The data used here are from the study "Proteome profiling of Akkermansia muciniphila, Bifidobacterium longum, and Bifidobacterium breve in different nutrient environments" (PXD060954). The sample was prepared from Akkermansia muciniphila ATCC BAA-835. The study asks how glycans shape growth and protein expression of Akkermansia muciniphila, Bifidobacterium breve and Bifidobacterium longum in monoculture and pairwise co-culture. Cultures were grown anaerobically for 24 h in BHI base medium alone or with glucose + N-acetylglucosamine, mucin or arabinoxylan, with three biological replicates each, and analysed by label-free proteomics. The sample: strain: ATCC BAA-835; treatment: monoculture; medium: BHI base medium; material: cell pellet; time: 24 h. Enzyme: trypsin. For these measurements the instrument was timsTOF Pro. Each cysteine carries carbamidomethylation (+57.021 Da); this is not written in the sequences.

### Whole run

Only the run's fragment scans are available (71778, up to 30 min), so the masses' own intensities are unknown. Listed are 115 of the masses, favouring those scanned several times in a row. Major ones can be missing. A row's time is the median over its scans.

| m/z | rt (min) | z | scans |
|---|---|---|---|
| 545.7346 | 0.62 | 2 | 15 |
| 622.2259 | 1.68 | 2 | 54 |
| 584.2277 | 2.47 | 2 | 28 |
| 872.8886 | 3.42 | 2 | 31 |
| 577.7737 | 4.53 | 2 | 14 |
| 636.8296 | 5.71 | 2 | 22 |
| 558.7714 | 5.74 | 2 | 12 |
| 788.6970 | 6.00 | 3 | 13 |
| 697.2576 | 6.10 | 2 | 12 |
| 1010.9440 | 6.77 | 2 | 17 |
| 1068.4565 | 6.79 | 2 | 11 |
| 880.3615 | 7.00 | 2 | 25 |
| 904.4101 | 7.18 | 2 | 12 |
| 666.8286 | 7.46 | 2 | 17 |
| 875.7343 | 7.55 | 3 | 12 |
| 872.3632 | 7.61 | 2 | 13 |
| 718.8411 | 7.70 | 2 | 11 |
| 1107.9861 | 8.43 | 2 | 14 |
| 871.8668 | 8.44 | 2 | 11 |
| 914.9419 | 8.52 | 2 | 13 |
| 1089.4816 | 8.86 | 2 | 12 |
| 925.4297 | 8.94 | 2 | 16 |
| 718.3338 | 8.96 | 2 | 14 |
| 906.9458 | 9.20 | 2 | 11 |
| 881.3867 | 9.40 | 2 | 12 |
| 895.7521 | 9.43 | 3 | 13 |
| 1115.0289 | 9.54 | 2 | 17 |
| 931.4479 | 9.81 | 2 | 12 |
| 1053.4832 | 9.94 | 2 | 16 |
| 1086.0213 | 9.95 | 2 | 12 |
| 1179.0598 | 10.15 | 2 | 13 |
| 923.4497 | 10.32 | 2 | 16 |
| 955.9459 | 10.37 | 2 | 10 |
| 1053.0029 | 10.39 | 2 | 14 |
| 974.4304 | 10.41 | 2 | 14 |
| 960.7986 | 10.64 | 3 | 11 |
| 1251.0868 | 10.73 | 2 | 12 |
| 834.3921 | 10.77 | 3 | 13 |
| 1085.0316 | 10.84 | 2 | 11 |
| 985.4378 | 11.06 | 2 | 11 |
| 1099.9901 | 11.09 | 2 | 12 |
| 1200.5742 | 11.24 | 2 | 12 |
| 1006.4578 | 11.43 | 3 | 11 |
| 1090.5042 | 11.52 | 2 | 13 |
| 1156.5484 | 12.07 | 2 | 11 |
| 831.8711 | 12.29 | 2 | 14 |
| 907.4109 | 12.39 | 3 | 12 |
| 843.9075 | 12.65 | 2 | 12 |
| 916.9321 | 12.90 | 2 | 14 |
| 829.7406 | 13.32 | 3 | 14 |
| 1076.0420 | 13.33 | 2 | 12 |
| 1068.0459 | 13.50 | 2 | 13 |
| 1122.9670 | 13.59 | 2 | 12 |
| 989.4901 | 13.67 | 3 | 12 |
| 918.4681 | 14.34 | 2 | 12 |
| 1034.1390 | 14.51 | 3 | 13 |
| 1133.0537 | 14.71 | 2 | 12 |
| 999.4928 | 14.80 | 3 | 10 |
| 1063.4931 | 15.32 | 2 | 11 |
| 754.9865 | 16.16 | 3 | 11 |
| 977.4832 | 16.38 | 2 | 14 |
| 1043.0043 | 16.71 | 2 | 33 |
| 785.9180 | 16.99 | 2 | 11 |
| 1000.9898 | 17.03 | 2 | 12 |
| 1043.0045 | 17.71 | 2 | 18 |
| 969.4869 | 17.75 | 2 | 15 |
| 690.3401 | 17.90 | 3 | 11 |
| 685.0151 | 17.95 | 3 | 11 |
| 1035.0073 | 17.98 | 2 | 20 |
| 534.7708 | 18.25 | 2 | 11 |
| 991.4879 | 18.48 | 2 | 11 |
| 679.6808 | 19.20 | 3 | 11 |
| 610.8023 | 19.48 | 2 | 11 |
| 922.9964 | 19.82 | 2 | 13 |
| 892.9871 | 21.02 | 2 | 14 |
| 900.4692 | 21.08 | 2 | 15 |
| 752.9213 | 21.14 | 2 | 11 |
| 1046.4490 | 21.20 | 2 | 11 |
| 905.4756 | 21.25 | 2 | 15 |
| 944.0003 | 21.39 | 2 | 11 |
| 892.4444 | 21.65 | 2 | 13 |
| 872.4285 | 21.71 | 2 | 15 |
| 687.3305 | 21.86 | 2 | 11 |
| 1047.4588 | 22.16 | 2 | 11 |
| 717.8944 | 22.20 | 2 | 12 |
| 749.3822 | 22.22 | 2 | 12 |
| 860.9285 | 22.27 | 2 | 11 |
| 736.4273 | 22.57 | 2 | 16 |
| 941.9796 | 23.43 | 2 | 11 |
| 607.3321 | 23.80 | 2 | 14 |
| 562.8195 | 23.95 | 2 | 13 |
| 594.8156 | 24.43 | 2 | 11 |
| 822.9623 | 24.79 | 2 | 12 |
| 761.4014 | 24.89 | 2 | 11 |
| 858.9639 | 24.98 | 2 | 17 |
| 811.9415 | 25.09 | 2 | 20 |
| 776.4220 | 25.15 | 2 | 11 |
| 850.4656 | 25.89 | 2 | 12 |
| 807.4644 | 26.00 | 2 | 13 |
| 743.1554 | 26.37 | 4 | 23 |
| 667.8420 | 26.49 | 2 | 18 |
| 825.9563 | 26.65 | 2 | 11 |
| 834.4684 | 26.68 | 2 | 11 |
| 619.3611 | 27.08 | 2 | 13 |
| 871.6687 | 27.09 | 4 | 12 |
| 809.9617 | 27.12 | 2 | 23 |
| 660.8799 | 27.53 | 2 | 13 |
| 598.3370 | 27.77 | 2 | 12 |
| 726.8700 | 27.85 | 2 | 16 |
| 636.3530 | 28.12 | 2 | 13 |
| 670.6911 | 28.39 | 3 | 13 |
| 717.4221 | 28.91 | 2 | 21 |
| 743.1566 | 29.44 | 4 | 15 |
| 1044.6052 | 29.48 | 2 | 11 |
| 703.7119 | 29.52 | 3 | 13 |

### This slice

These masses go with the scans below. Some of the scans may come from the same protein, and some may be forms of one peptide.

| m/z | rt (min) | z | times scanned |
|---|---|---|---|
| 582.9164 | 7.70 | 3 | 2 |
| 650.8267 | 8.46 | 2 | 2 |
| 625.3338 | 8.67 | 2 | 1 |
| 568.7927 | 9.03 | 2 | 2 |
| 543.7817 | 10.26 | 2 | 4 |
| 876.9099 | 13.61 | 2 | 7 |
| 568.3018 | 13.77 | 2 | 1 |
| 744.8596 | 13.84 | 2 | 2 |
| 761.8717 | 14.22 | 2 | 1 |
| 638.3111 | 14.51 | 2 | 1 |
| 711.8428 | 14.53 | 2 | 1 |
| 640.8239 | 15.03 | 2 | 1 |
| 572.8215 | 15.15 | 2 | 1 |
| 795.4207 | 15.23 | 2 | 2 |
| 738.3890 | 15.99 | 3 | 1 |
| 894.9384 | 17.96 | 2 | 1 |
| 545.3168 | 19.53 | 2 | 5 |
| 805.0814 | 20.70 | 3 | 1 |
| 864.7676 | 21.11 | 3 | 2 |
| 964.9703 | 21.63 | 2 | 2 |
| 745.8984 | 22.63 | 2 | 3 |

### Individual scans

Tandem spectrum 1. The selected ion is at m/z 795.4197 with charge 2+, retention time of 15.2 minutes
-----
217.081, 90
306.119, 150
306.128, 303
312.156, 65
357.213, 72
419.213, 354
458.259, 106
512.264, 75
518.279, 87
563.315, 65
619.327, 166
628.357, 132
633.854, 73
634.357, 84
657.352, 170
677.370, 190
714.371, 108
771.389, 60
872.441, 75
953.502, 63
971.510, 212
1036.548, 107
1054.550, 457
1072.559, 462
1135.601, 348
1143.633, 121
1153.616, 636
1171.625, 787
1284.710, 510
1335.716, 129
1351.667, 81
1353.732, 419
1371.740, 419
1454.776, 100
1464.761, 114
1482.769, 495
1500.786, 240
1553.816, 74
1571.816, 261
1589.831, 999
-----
ID: EKVTQAGGTVTVLSEA - secure, 99%
Matched peaks: 306.13 y3+ | 419.21 y4+ | 518.28 y5+ | 619.33 y6+ | 357.21 b3+ | 458.26 b4+ | 657.35 b6+ | 714.37 b7+ | 771.39 b8+ | 872.44 b9+ | 971.51 b10+ | 1072.56 b11+ | 1171.63 b12+ | 1284.71 b13+ | 1371.74 b14+ | 1500.79 b15+ | 953.50 b10-H2O+ | 1054.55 b11-H2O+ | 1153.62 b12-H2O+ | 633.85 b13-H2O++ | 1353.73 b14-H2O+ | 677.37 b14-H2O++ | 1482.77 b15-H2O+ | 1143.63 a12+ | 1589.83 precursor+ | 217.08 internal SE | 634.36 b13-H2O++ M+1

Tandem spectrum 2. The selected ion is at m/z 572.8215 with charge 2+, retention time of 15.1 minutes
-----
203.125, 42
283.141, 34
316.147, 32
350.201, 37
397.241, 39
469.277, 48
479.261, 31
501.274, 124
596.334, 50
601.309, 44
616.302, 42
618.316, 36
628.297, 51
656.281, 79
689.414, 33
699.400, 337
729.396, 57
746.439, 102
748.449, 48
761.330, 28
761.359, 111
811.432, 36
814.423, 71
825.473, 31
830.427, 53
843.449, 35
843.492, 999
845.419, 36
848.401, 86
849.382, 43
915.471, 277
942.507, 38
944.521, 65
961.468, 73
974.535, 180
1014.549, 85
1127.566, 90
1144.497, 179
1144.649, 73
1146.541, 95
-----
ID: GLMPGQTIVTK - probable, 90%
Matched peaks: 689.41 y6+ | 746.44 y7+ | 843.49 y8+ | 974.54 y9+ | 825.47 y8-H2O+ | 479.26 y9-NH3++ | 283.14 internal PGQ

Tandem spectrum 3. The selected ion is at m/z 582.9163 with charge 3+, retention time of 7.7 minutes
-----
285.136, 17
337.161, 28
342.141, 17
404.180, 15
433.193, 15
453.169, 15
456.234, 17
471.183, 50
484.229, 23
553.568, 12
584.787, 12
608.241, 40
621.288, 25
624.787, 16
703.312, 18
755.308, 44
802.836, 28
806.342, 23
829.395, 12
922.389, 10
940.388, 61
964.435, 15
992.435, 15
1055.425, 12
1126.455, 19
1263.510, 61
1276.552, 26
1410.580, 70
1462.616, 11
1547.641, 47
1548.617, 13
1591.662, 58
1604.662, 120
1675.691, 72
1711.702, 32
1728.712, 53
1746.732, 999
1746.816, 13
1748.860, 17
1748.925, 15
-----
ID: AAGHFHADGQFHEGEH - secure, 99%
Matched peaks: 342.14 y3+ | 471.18 y4+ | 608.24 y5+ | 755.31 y6+ | 940.39 y8+ | 1055.43 y9+ | 1126.46 y10+ | 1263.51 y11+ | 1410.58 y12+ | 1547.64 y13+ | 1604.66 y14+ | 802.84 y14++ | 1675.69 y15+ | 337.16 b4+ | 484.23 b5+ | 621.29 b6+ | 404.18 b8++ | 992.44 b10+ | 1276.55 b12+ | 703.31 b13++ | 1462.62 b14+ | 1591.66 b15+ | 453.17 y4-H2O+ | 922.39 y8-H2O+ | 456.23 a5+ | 964.44 a10+ | 1746.73 precursor+ | 285.14 internal HF

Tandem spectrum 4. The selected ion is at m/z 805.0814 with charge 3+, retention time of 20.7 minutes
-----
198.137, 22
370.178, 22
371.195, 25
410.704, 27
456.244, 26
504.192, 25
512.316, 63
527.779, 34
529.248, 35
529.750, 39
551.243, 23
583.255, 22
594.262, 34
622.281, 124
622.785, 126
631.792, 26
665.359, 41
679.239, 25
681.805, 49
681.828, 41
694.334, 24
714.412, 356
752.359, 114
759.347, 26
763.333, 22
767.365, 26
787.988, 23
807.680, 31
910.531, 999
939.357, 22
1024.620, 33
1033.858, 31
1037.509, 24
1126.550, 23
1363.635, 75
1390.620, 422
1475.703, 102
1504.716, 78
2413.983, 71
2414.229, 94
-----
ID: LDLYSHDAAAEGFIPVPNSAVVK - uncertain, 60%
Matched peaks: 714.41 y7+ | 910.53 y9+ | 512.32 y10++ | 529.25 b10++ | 622.28 b12++ | 1390.62 b13+ | 752.36 b14++ | 529.75 b10++ M+1 | 622.79 b12++ M+1

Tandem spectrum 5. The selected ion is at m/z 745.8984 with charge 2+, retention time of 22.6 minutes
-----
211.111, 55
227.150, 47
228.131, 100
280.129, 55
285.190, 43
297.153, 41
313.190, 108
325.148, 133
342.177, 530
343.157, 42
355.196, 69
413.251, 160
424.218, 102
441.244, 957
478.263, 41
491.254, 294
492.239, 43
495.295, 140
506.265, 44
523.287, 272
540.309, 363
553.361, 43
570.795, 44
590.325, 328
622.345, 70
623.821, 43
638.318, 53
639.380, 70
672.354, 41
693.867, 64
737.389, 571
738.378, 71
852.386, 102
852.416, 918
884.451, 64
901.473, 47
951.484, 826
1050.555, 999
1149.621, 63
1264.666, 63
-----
ID: NLNVVVDFVSASAR - secure, 99%
Matched peaks: 491.25 y5+ | 590.33 y6+ | 737.39 y7+ | 852.42 y8+ | 951.48 y9+ | 1050.56 y10+ | 1149.62 y11+ | 228.13 b2+ | 342.18 b3+ | 441.24 b4+ | 540.31 b5+ | 639.38 b6+ | 901.47 b8+ | 623.82 y12-NH3++ | 325.15 b3-NH3+ | 424.22 b4-NH3+ | 523.29 b5-NH3+ | 884.45 b8-NH3+ | 413.25 a4+

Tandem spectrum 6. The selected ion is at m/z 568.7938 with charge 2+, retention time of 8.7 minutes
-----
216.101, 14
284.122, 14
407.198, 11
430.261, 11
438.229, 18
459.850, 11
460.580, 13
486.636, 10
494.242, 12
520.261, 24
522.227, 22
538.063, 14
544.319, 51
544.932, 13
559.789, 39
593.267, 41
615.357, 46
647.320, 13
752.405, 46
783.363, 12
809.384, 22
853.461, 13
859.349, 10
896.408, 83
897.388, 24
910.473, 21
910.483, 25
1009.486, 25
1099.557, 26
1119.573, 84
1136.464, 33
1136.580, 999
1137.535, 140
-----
ID: PEGTHAGQLAR - secure, 99%
Matched peaks: 544.32 y5+ | 615.36 y6+ | 752.41 y7+ | 853.46 y8+ | 910.48 y9+ | 520.26 y10++ | 284.12 b3+ | 522.23 b5+ | 593.27 b6+ | 559.79 precursor-H2O++ | 1136.58 precursor+

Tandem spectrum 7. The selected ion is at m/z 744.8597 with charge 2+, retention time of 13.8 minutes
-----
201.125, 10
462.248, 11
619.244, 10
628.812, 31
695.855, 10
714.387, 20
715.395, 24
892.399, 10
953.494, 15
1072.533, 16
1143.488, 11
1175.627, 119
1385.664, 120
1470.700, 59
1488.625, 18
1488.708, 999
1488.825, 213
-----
ID: no confident match

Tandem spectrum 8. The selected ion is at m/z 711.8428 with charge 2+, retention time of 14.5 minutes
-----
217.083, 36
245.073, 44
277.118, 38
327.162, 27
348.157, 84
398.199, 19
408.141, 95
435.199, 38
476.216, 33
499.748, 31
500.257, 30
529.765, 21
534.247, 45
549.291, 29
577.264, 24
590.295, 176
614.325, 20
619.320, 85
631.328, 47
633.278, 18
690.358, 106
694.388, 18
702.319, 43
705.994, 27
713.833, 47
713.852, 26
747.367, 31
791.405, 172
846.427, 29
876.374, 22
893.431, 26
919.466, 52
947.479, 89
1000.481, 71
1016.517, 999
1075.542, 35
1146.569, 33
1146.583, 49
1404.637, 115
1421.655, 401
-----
ID: FEAGATVDENTLR - probable, 85%
Matched peaks: 747.37 y6+ | 846.43 y7+ | 947.48 y8+ | 1075.54 y10+ | 1146.57 y11+ | 277.12 b2+ | 348.16 b3+ | 476.22 b5+ | 577.26 b6+ | 614.33 y5-H2O+ | 529.77 y10-NH3++

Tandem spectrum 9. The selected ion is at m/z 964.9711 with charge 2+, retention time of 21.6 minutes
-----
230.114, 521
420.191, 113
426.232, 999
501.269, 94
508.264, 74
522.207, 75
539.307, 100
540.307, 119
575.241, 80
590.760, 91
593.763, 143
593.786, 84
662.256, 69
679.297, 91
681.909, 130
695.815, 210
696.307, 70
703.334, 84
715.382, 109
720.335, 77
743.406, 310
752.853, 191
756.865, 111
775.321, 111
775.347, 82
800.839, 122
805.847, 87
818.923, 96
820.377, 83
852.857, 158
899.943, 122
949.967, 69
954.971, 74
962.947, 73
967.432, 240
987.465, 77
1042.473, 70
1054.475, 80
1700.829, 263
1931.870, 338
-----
ID: LDLYSHDAAAEGFIPVPN - favoured, 65%
Matched peaks: 230.11 y2+ | 426.23 y4+ | 743.41 y7+ | 1700.83 y16+ | 593.76 b11++ | 695.82 b13++

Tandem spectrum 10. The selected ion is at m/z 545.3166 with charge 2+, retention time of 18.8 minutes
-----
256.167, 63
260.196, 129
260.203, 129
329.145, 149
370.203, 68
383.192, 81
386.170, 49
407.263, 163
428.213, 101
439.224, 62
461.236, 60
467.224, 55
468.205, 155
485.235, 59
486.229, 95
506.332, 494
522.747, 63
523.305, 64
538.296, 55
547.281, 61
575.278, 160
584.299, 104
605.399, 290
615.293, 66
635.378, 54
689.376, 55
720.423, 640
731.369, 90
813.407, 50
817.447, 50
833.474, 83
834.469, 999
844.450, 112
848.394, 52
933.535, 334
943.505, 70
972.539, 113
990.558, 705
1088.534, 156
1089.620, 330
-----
ID: VGVNDVVFIK - secure, 99%
Matched peaks: 260.20 y2+ | 407.26 y3+ | 506.33 y4+ | 605.40 y5+ | 720.42 y6+ | 834.47 y7+ | 933.54 y8+ | 990.56 y9+ | 256.17 b3+ | 370.20 b4+ | 485.24 b5+ | 584.30 b6+ | 817.45 y7-NH3+ | 972.54 y9-H2O+ | 467.22 b5-H2O+ | 468.21 b5-NH3+ | 813.41 b8-NH3+ | 1089.62 precursor+ | 329.15 internal VND | 428.21 internal VNDV | 461.24 internal DVVF

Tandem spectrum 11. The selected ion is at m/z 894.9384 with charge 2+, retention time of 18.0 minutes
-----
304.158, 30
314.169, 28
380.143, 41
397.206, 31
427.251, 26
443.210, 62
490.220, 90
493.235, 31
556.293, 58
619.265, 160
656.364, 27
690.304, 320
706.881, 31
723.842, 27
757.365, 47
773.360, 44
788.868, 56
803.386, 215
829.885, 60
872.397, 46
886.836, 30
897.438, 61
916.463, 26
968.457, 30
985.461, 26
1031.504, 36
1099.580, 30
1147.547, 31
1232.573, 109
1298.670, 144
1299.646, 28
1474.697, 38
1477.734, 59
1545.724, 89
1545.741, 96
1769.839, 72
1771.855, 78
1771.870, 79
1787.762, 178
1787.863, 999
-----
ID: none found
Part of the spectrum fits: LEAELSNDILAEGEER (2+), giving 314.17 b3+ | 443.21 b4+ | 619.27 y5+ | 690.30 y6+ | 803.39 y7+ | 872.40 b8+ | 1031.50 y9+ | 1232.57 y11+ | 1474.70 y13+ | 1545.74 y14+

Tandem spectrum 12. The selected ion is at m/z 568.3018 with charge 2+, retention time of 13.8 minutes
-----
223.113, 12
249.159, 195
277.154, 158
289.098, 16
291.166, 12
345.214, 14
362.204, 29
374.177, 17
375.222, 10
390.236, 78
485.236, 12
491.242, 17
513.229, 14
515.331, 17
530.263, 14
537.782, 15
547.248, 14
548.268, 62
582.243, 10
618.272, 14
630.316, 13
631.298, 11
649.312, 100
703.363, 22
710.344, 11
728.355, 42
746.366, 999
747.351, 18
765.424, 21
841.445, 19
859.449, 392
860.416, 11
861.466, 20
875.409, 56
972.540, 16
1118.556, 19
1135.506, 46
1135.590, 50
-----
ID: YILPTGEAGSK - secure, 99%
Matched peaks: 291.17 y3+ | 362.20 y4+ | 491.24 y5+ | 548.27 y6+ | 649.31 y7+ | 746.37 y8+ | 859.45 y9+ | 972.54 y10+ | 277.15 b2+ | 390.24 b3+ | 530.26 y6-H2O+ | 631.30 y7-H2O+ | 728.36 y8-H2O+ | 841.45 y9-H2O+ | 249.16 a2+ | 1135.59 precursor+ | 513.23 internal PTGEAG

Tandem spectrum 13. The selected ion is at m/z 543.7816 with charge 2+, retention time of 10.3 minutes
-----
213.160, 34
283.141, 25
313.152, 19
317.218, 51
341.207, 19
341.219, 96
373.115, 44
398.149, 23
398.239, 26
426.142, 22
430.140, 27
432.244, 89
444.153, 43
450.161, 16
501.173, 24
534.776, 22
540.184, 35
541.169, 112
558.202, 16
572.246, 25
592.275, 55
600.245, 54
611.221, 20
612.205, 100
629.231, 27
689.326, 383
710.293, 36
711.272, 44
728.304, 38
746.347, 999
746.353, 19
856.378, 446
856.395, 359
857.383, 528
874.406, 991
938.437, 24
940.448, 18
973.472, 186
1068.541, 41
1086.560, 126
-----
ID: LVQGPCDAVK - secure, 99%
Matched peaks: 317.22 y3+ | 432.24 y4+ | 592.28 y5+ | 689.33 y6+ | 746.35 y7+ | 874.41 y8+ | 973.47 y9+ | 213.16 b2+ | 341.22 b3+ | 398.24 b4+ | 940.45 b9+ | 856.40 y8-H2O+ | 857.38 y8-NH3+ | 534.78 precursor-H2O++ | 1086.56 precursor+ | 283.14 internal QGP | 373.12 internal PCD | 430.14 internal GPCD | 444.15 internal PCDA

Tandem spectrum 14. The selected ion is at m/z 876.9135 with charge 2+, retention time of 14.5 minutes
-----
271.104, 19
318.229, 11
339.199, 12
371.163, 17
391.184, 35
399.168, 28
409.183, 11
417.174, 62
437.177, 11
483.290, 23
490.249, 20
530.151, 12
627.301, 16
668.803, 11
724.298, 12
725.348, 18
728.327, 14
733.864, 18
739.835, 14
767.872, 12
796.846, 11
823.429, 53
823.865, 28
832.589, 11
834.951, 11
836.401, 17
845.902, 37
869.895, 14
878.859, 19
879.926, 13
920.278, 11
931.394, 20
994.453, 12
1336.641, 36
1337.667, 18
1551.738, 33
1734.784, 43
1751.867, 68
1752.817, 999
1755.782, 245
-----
ID: NSSQPGDMIPVHVDEK - probable, 90%
Matched peaks: 391.18 y3+ | 490.25 y4+ | 627.30 y5+ | 823.43 y7+ | 1336.64 y12+ | 1551.74 y14+ | 417.17 b4+ | 767.87 y14-NH3++ | 271.10 b3-H2O+ | 399.17 b4-H2O+ | 1752.82 precursor+

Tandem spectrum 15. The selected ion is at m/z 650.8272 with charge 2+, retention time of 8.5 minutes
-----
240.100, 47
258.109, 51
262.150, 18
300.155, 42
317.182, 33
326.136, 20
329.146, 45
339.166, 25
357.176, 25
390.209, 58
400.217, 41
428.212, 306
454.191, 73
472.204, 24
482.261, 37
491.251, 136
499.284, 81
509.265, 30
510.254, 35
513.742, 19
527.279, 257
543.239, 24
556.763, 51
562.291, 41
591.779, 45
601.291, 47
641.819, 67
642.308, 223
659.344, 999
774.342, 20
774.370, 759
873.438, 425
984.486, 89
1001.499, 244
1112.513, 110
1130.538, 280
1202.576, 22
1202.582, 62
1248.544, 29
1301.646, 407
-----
ID: VAEQVDPATQSR - secure, 99%
Matched peaks: 262.15 y2+ | 390.21 y3+ | 491.25 y4+ | 562.29 y5+ | 659.34 y6+ | 774.37 y7+ | 873.44 y8+ | 1001.50 y9+ | 1130.54 y10+ | 601.29 y11++ | 300.16 b3+ | 428.21 b4+ | 527.28 b5+ | 642.31 b6+ | 556.76 y10-H2O++ | 509.27 b5-H2O+ | 510.25 b5-NH3+ | 400.22 a4+ | 499.28 a5+ | 641.82 precursor-H2O++ | 258.11 internal EQ | 329.15 internal AEQ | 339.17 internal EQV-H2O | 357.18 internal EQV | 472.20 internal EQVD

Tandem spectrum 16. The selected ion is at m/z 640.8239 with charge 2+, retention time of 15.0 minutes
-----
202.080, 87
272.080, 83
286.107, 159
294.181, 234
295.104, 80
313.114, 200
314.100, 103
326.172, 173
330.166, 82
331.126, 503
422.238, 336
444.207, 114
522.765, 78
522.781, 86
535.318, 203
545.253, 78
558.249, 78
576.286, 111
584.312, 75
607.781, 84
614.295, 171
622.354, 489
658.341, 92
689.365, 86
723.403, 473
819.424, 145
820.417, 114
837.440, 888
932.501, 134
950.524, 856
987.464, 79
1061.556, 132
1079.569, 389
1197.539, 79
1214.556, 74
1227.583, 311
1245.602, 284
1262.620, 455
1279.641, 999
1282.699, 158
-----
ID: NSELNTSIQFK - secure, 99%
Matched peaks: 294.18 y2+ | 422.24 y3+ | 535.32 y4+ | 622.35 y5+ | 723.40 y6+ | 837.44 y7+ | 950.52 y8+ | 1079.57 y9+ | 202.08 b2+ | 331.13 b3+ | 444.21 b4+ | 558.25 b5+ | 987.46 b9+ | 819.42 y7-H2O+ | 820.42 y7-NH3+ | 932.50 y8-H2O+ | 1061.56 y9-H2O+ | 313.11 b3-H2O+ | 314.10 b3-NH3+ | 330.17 internal SEL

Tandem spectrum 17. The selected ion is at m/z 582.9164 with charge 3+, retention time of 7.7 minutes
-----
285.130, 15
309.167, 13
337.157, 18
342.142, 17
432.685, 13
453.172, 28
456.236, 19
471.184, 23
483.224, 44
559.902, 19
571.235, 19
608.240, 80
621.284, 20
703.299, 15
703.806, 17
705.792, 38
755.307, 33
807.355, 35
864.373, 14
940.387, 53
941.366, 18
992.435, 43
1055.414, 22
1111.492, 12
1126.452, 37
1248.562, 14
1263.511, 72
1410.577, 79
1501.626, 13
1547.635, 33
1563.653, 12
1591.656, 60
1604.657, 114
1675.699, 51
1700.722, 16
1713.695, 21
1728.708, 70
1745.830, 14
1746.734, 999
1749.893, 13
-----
The same precursor as scan 3 and at about the same time. Recurring here: that scan's y8+, y9+, y10+, y11+, y12+, y13+, y14+ and y15+.
ID: AAGHFHADGQFHEGEH - secure, 99%
Matched peaks: 342.14 y3+ | 471.18 y4+ | 608.24 y5+ | 755.31 y6+ | 940.39 y8+ | 1055.41 y9+ | 1126.45 y10+ | 1263.51 y11+ | 1410.58 y12+ | 705.79 y12++ | 1547.64 y13+ | 1604.66 y14+ | 1675.70 y15+ | 337.16 b4+ | 621.28 b6+ | 807.36 b8+ | 864.37 b9+ | 432.69 b9++ | 992.44 b10+ | 703.30 b13++ | 1591.66 b15+ | 453.17 y4-H2O+ | 309.17 a4+ | 1746.73 precursor+ | 703.81 b13++ M+1

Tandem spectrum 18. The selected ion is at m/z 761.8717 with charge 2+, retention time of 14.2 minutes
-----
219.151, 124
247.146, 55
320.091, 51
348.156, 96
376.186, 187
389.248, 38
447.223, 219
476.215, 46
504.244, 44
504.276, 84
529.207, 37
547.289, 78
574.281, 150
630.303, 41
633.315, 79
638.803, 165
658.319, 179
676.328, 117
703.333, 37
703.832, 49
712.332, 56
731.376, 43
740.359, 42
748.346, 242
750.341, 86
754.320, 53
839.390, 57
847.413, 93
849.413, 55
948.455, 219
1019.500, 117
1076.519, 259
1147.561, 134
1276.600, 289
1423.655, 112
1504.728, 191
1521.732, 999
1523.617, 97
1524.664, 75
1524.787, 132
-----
ID: VFEAGATVDEN(deam)TLR - probable, 95%
Matched peaks: 389.25 y3+ | 504.28 y4+ | 633.32 y5+ | 748.35 y6+ | 847.41 y7+ | 948.46 y8+ | 1019.50 y9+ | 1076.52 y10+ | 1147.56 y11+ | 574.28 y11++ | 1276.60 y12+ | 638.80 y12++ | 1423.66 y13+ | 712.33 y13++ | 247.15 b2+ | 376.19 b3+ | 447.22 b4+ | 504.24 b5+ | 676.33 b7+ | 703.33 y13-H2O++ | 658.32 b7-H2O+ | 219.15 a2+ | 348.16 internal FEA | 703.83 y13-H2O++ M+1

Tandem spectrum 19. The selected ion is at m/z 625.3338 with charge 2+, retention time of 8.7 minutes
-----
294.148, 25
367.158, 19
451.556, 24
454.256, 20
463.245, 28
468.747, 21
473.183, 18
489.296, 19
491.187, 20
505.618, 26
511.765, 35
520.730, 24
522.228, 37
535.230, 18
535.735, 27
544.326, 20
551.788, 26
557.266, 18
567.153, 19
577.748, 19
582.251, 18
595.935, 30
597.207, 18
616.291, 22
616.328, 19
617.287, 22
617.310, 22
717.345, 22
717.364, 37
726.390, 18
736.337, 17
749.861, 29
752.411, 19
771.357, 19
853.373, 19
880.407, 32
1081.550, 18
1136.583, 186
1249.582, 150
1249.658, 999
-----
ID: IPEGTHAGQLAR - uncertain, 45%
Matched peaks: 544.33 y5+ | 752.41 y7+ | 1136.58 y11+ | 617.31 b6-H2O+ | 616.33 precursor-H2O++ | 1249.66 precursor+

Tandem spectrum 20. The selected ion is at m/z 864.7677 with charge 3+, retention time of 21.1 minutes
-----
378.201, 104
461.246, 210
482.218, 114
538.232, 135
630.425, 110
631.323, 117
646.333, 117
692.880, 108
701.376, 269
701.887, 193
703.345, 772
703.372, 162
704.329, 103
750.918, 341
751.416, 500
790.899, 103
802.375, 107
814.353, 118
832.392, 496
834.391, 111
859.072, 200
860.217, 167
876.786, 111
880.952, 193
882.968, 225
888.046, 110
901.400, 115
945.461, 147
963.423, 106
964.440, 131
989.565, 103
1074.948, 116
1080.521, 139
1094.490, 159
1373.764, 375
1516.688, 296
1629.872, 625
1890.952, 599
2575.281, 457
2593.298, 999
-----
ID: KGELLYTLASPDIVEMEGNASQAR - probable, 90%
Matched peaks: 461.25 y4+ | 646.33 y6+ | 703.35 y7+ | 832.39 y8+ | 963.42 y9+ | 482.22 y9++ | 1516.69 y14+ | 802.38 y15++ | 989.57 b9+ | 701.38 b13++ | 750.92 b14++ | 1629.87 b15+ | 880.95 b16++ | 538.23 y10-NH3++ | 692.88 b13-NH3++ | 378.20 internal LYT | 751.42 b14++ M+1

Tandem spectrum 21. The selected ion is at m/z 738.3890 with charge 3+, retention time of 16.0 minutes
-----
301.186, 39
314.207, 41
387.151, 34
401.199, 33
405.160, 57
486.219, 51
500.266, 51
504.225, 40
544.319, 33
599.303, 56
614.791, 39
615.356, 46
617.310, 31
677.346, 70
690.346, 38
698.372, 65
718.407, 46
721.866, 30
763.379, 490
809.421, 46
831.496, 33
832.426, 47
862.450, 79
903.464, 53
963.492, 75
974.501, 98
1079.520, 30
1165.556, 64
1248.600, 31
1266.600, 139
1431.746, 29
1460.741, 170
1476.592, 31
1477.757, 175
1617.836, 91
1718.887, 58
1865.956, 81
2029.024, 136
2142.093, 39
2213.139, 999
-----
ID: ALYFTPDRIPEGTHAGQLAR - probable, 90%
Matched peaks: 544.32 y5+ | 615.36 y6+ | 1617.84 y15+ | 809.42 y15++ | 1718.89 y16+ | 1865.96 y17+ | 2029.02 y18+ | 2142.09 y19+ | 2213.14 precursor+

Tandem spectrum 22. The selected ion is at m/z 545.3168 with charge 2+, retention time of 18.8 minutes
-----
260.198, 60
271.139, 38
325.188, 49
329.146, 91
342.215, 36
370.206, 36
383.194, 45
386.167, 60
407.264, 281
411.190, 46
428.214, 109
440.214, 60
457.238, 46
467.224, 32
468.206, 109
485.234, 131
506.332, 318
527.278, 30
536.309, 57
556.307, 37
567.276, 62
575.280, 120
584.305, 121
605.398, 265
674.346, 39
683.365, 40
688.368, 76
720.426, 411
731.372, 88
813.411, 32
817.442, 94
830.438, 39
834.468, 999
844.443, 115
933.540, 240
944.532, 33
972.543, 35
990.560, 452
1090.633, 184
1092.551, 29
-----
The same precursor as scan 10 and at about the same time. Shared peaks include that scan's y2+, y3+, y4+, y5+, y6+, y7+, y8+ and y9+.
ID: VGVNDVVFIK - secure, 99%
Matched peaks: 260.20 y2+ | 407.26 y3+ | 506.33 y4+ | 605.40 y5+ | 720.43 y6+ | 834.47 y7+ | 933.54 y8+ | 990.56 y9+ | 370.21 b4+ | 485.23 b5+ | 584.31 b6+ | 683.37 b7+ | 830.44 b8+ | 817.44 y7-NH3+ | 972.54 y9-H2O+ | 467.22 b5-H2O+ | 468.21 b5-NH3+ | 567.28 b6-NH3+ | 813.41 b8-NH3+ | 342.22 a4+ | 457.24 a5+ | 556.31 a6+ | 536.31 precursor-H2O++ | 271.14 internal GVN | 329.15 internal VND | 386.17 internal GVND | 428.21 internal VNDV

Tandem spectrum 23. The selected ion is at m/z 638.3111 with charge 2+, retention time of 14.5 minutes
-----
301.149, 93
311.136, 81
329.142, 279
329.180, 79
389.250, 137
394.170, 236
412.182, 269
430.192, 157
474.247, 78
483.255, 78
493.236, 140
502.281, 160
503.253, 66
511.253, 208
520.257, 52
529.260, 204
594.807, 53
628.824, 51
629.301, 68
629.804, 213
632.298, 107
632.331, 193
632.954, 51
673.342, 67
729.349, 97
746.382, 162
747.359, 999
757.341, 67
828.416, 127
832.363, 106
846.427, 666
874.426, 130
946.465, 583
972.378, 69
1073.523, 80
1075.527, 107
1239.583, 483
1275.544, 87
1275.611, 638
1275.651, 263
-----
Compared with scan 8, this peptide measures about 147.06 Da lighter. The peaks in common include that scan's y6+, y7+ and y10+. Shifted by that mass: that scan's b6+ to 430.19 (b5+ here).
ID: EAGATVDENTLR - secure, 99%
Matched peaks: 389.25 y3+ | 632.33 y5+ | 747.36 y6+ | 846.43 y7+ | 474.25 y8++ | 1075.53 y10+ | 329.14 b4+ | 430.19 b5+ | 529.26 b6+ | 729.35 y6-H2O+ | 828.42 y7-H2O+ | 311.14 b4-H2O+ | 412.18 b5-H2O+ | 511.25 b6-H2O+ | 301.15 a4+ | 629.30 precursor-H2O++ | 629.80 precursor-NH3++ | 1275.61 precursor+ | 329.18 internal NTL

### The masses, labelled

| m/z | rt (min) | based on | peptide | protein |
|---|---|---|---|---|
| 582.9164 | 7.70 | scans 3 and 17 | AAGHFHADGQFHEGEH | Membrane-fusion protein-like protein (B2UR01) |
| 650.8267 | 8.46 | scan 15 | VAEQVDPATQSR | Membrane-fusion protein-like protein (B2UR01) |
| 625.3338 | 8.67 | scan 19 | IPEGTHAGQLAR (only a guess) | Membrane-fusion protein-like protein (B2UR01), if the peptide is right |
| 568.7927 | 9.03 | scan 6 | PEGTHAGQLAR | Membrane-fusion protein-like protein (B2UR01) |
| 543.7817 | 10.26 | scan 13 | LVQGPCDAVK | rplO |
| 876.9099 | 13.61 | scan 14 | NSSQPGDMIPVHVDEK | Membrane-fusion protein-like protein (B2UR01) |
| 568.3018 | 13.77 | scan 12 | YILPTGEAGSK | Membrane-fusion protein-like protein (B2UR01) |
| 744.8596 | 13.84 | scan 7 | not assigned | - |
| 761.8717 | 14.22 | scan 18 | VFEAGATVDEN(deam)TLR | rplO |
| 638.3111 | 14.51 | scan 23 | EAGATVDENTLR | rplO |
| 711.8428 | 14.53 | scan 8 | FEAGATVDENTLR | rplO |
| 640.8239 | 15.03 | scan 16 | NSELNTSIQFK | Membrane-fusion protein-like protein (B2UR01) |
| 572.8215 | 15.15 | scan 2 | GLMPGQTIVTK | Membrane-fusion protein-like protein (B2UR01) |
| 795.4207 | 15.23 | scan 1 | EKVTQAGGTVTVLSEA | rplO |
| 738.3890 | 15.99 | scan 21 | ALYFTPDRIPEGTHAGQLAR | Membrane-fusion protein-like protein (B2UR01) |
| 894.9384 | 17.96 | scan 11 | not assigned | - |
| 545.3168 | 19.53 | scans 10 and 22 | VGVNDVVFIK | Membrane-fusion protein-like protein (B2UR01) |
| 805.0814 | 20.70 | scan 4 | LDLYSHDAAAEGFIPVPNSAVVK (uncertain) | Membrane-fusion protein-like protein (B2UR01), if the peptide is right |
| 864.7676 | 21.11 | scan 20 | KGELLYTLASPDIVEMEGNASQAR | Membrane-fusion protein-like protein (B2UR01) |
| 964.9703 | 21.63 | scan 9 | LDLYSHDAAAEGFIPVPN (uncertain) | Membrane-fusion protein-like protein (B2UR01), if the peptide is right |
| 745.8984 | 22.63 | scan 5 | NLNVVVDFVSASAR | rplO |

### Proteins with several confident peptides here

- Scans 1, 5, 8, 13, 18 and 23: 6 peptides of Large ribosomal subunit protein uL15 (rplO, B2UQM8). These scans cover residues 87-100, 104-113 and 123-152 of its 152 residues.
- Scans 2, 3, 6, 10, 12, 14, 15, 16, 17, 20, 21 and 22: 10 peptides of Membrane-fusion protein-like protein (Amuc_1060, B2UR01). These scans cover residues 105-120, 177-200, 227-237, 341-372, 396-405, 430-440, 447-457 and 459-474 of its 474 residues. Scans 4, 9 and 19 may belong here too.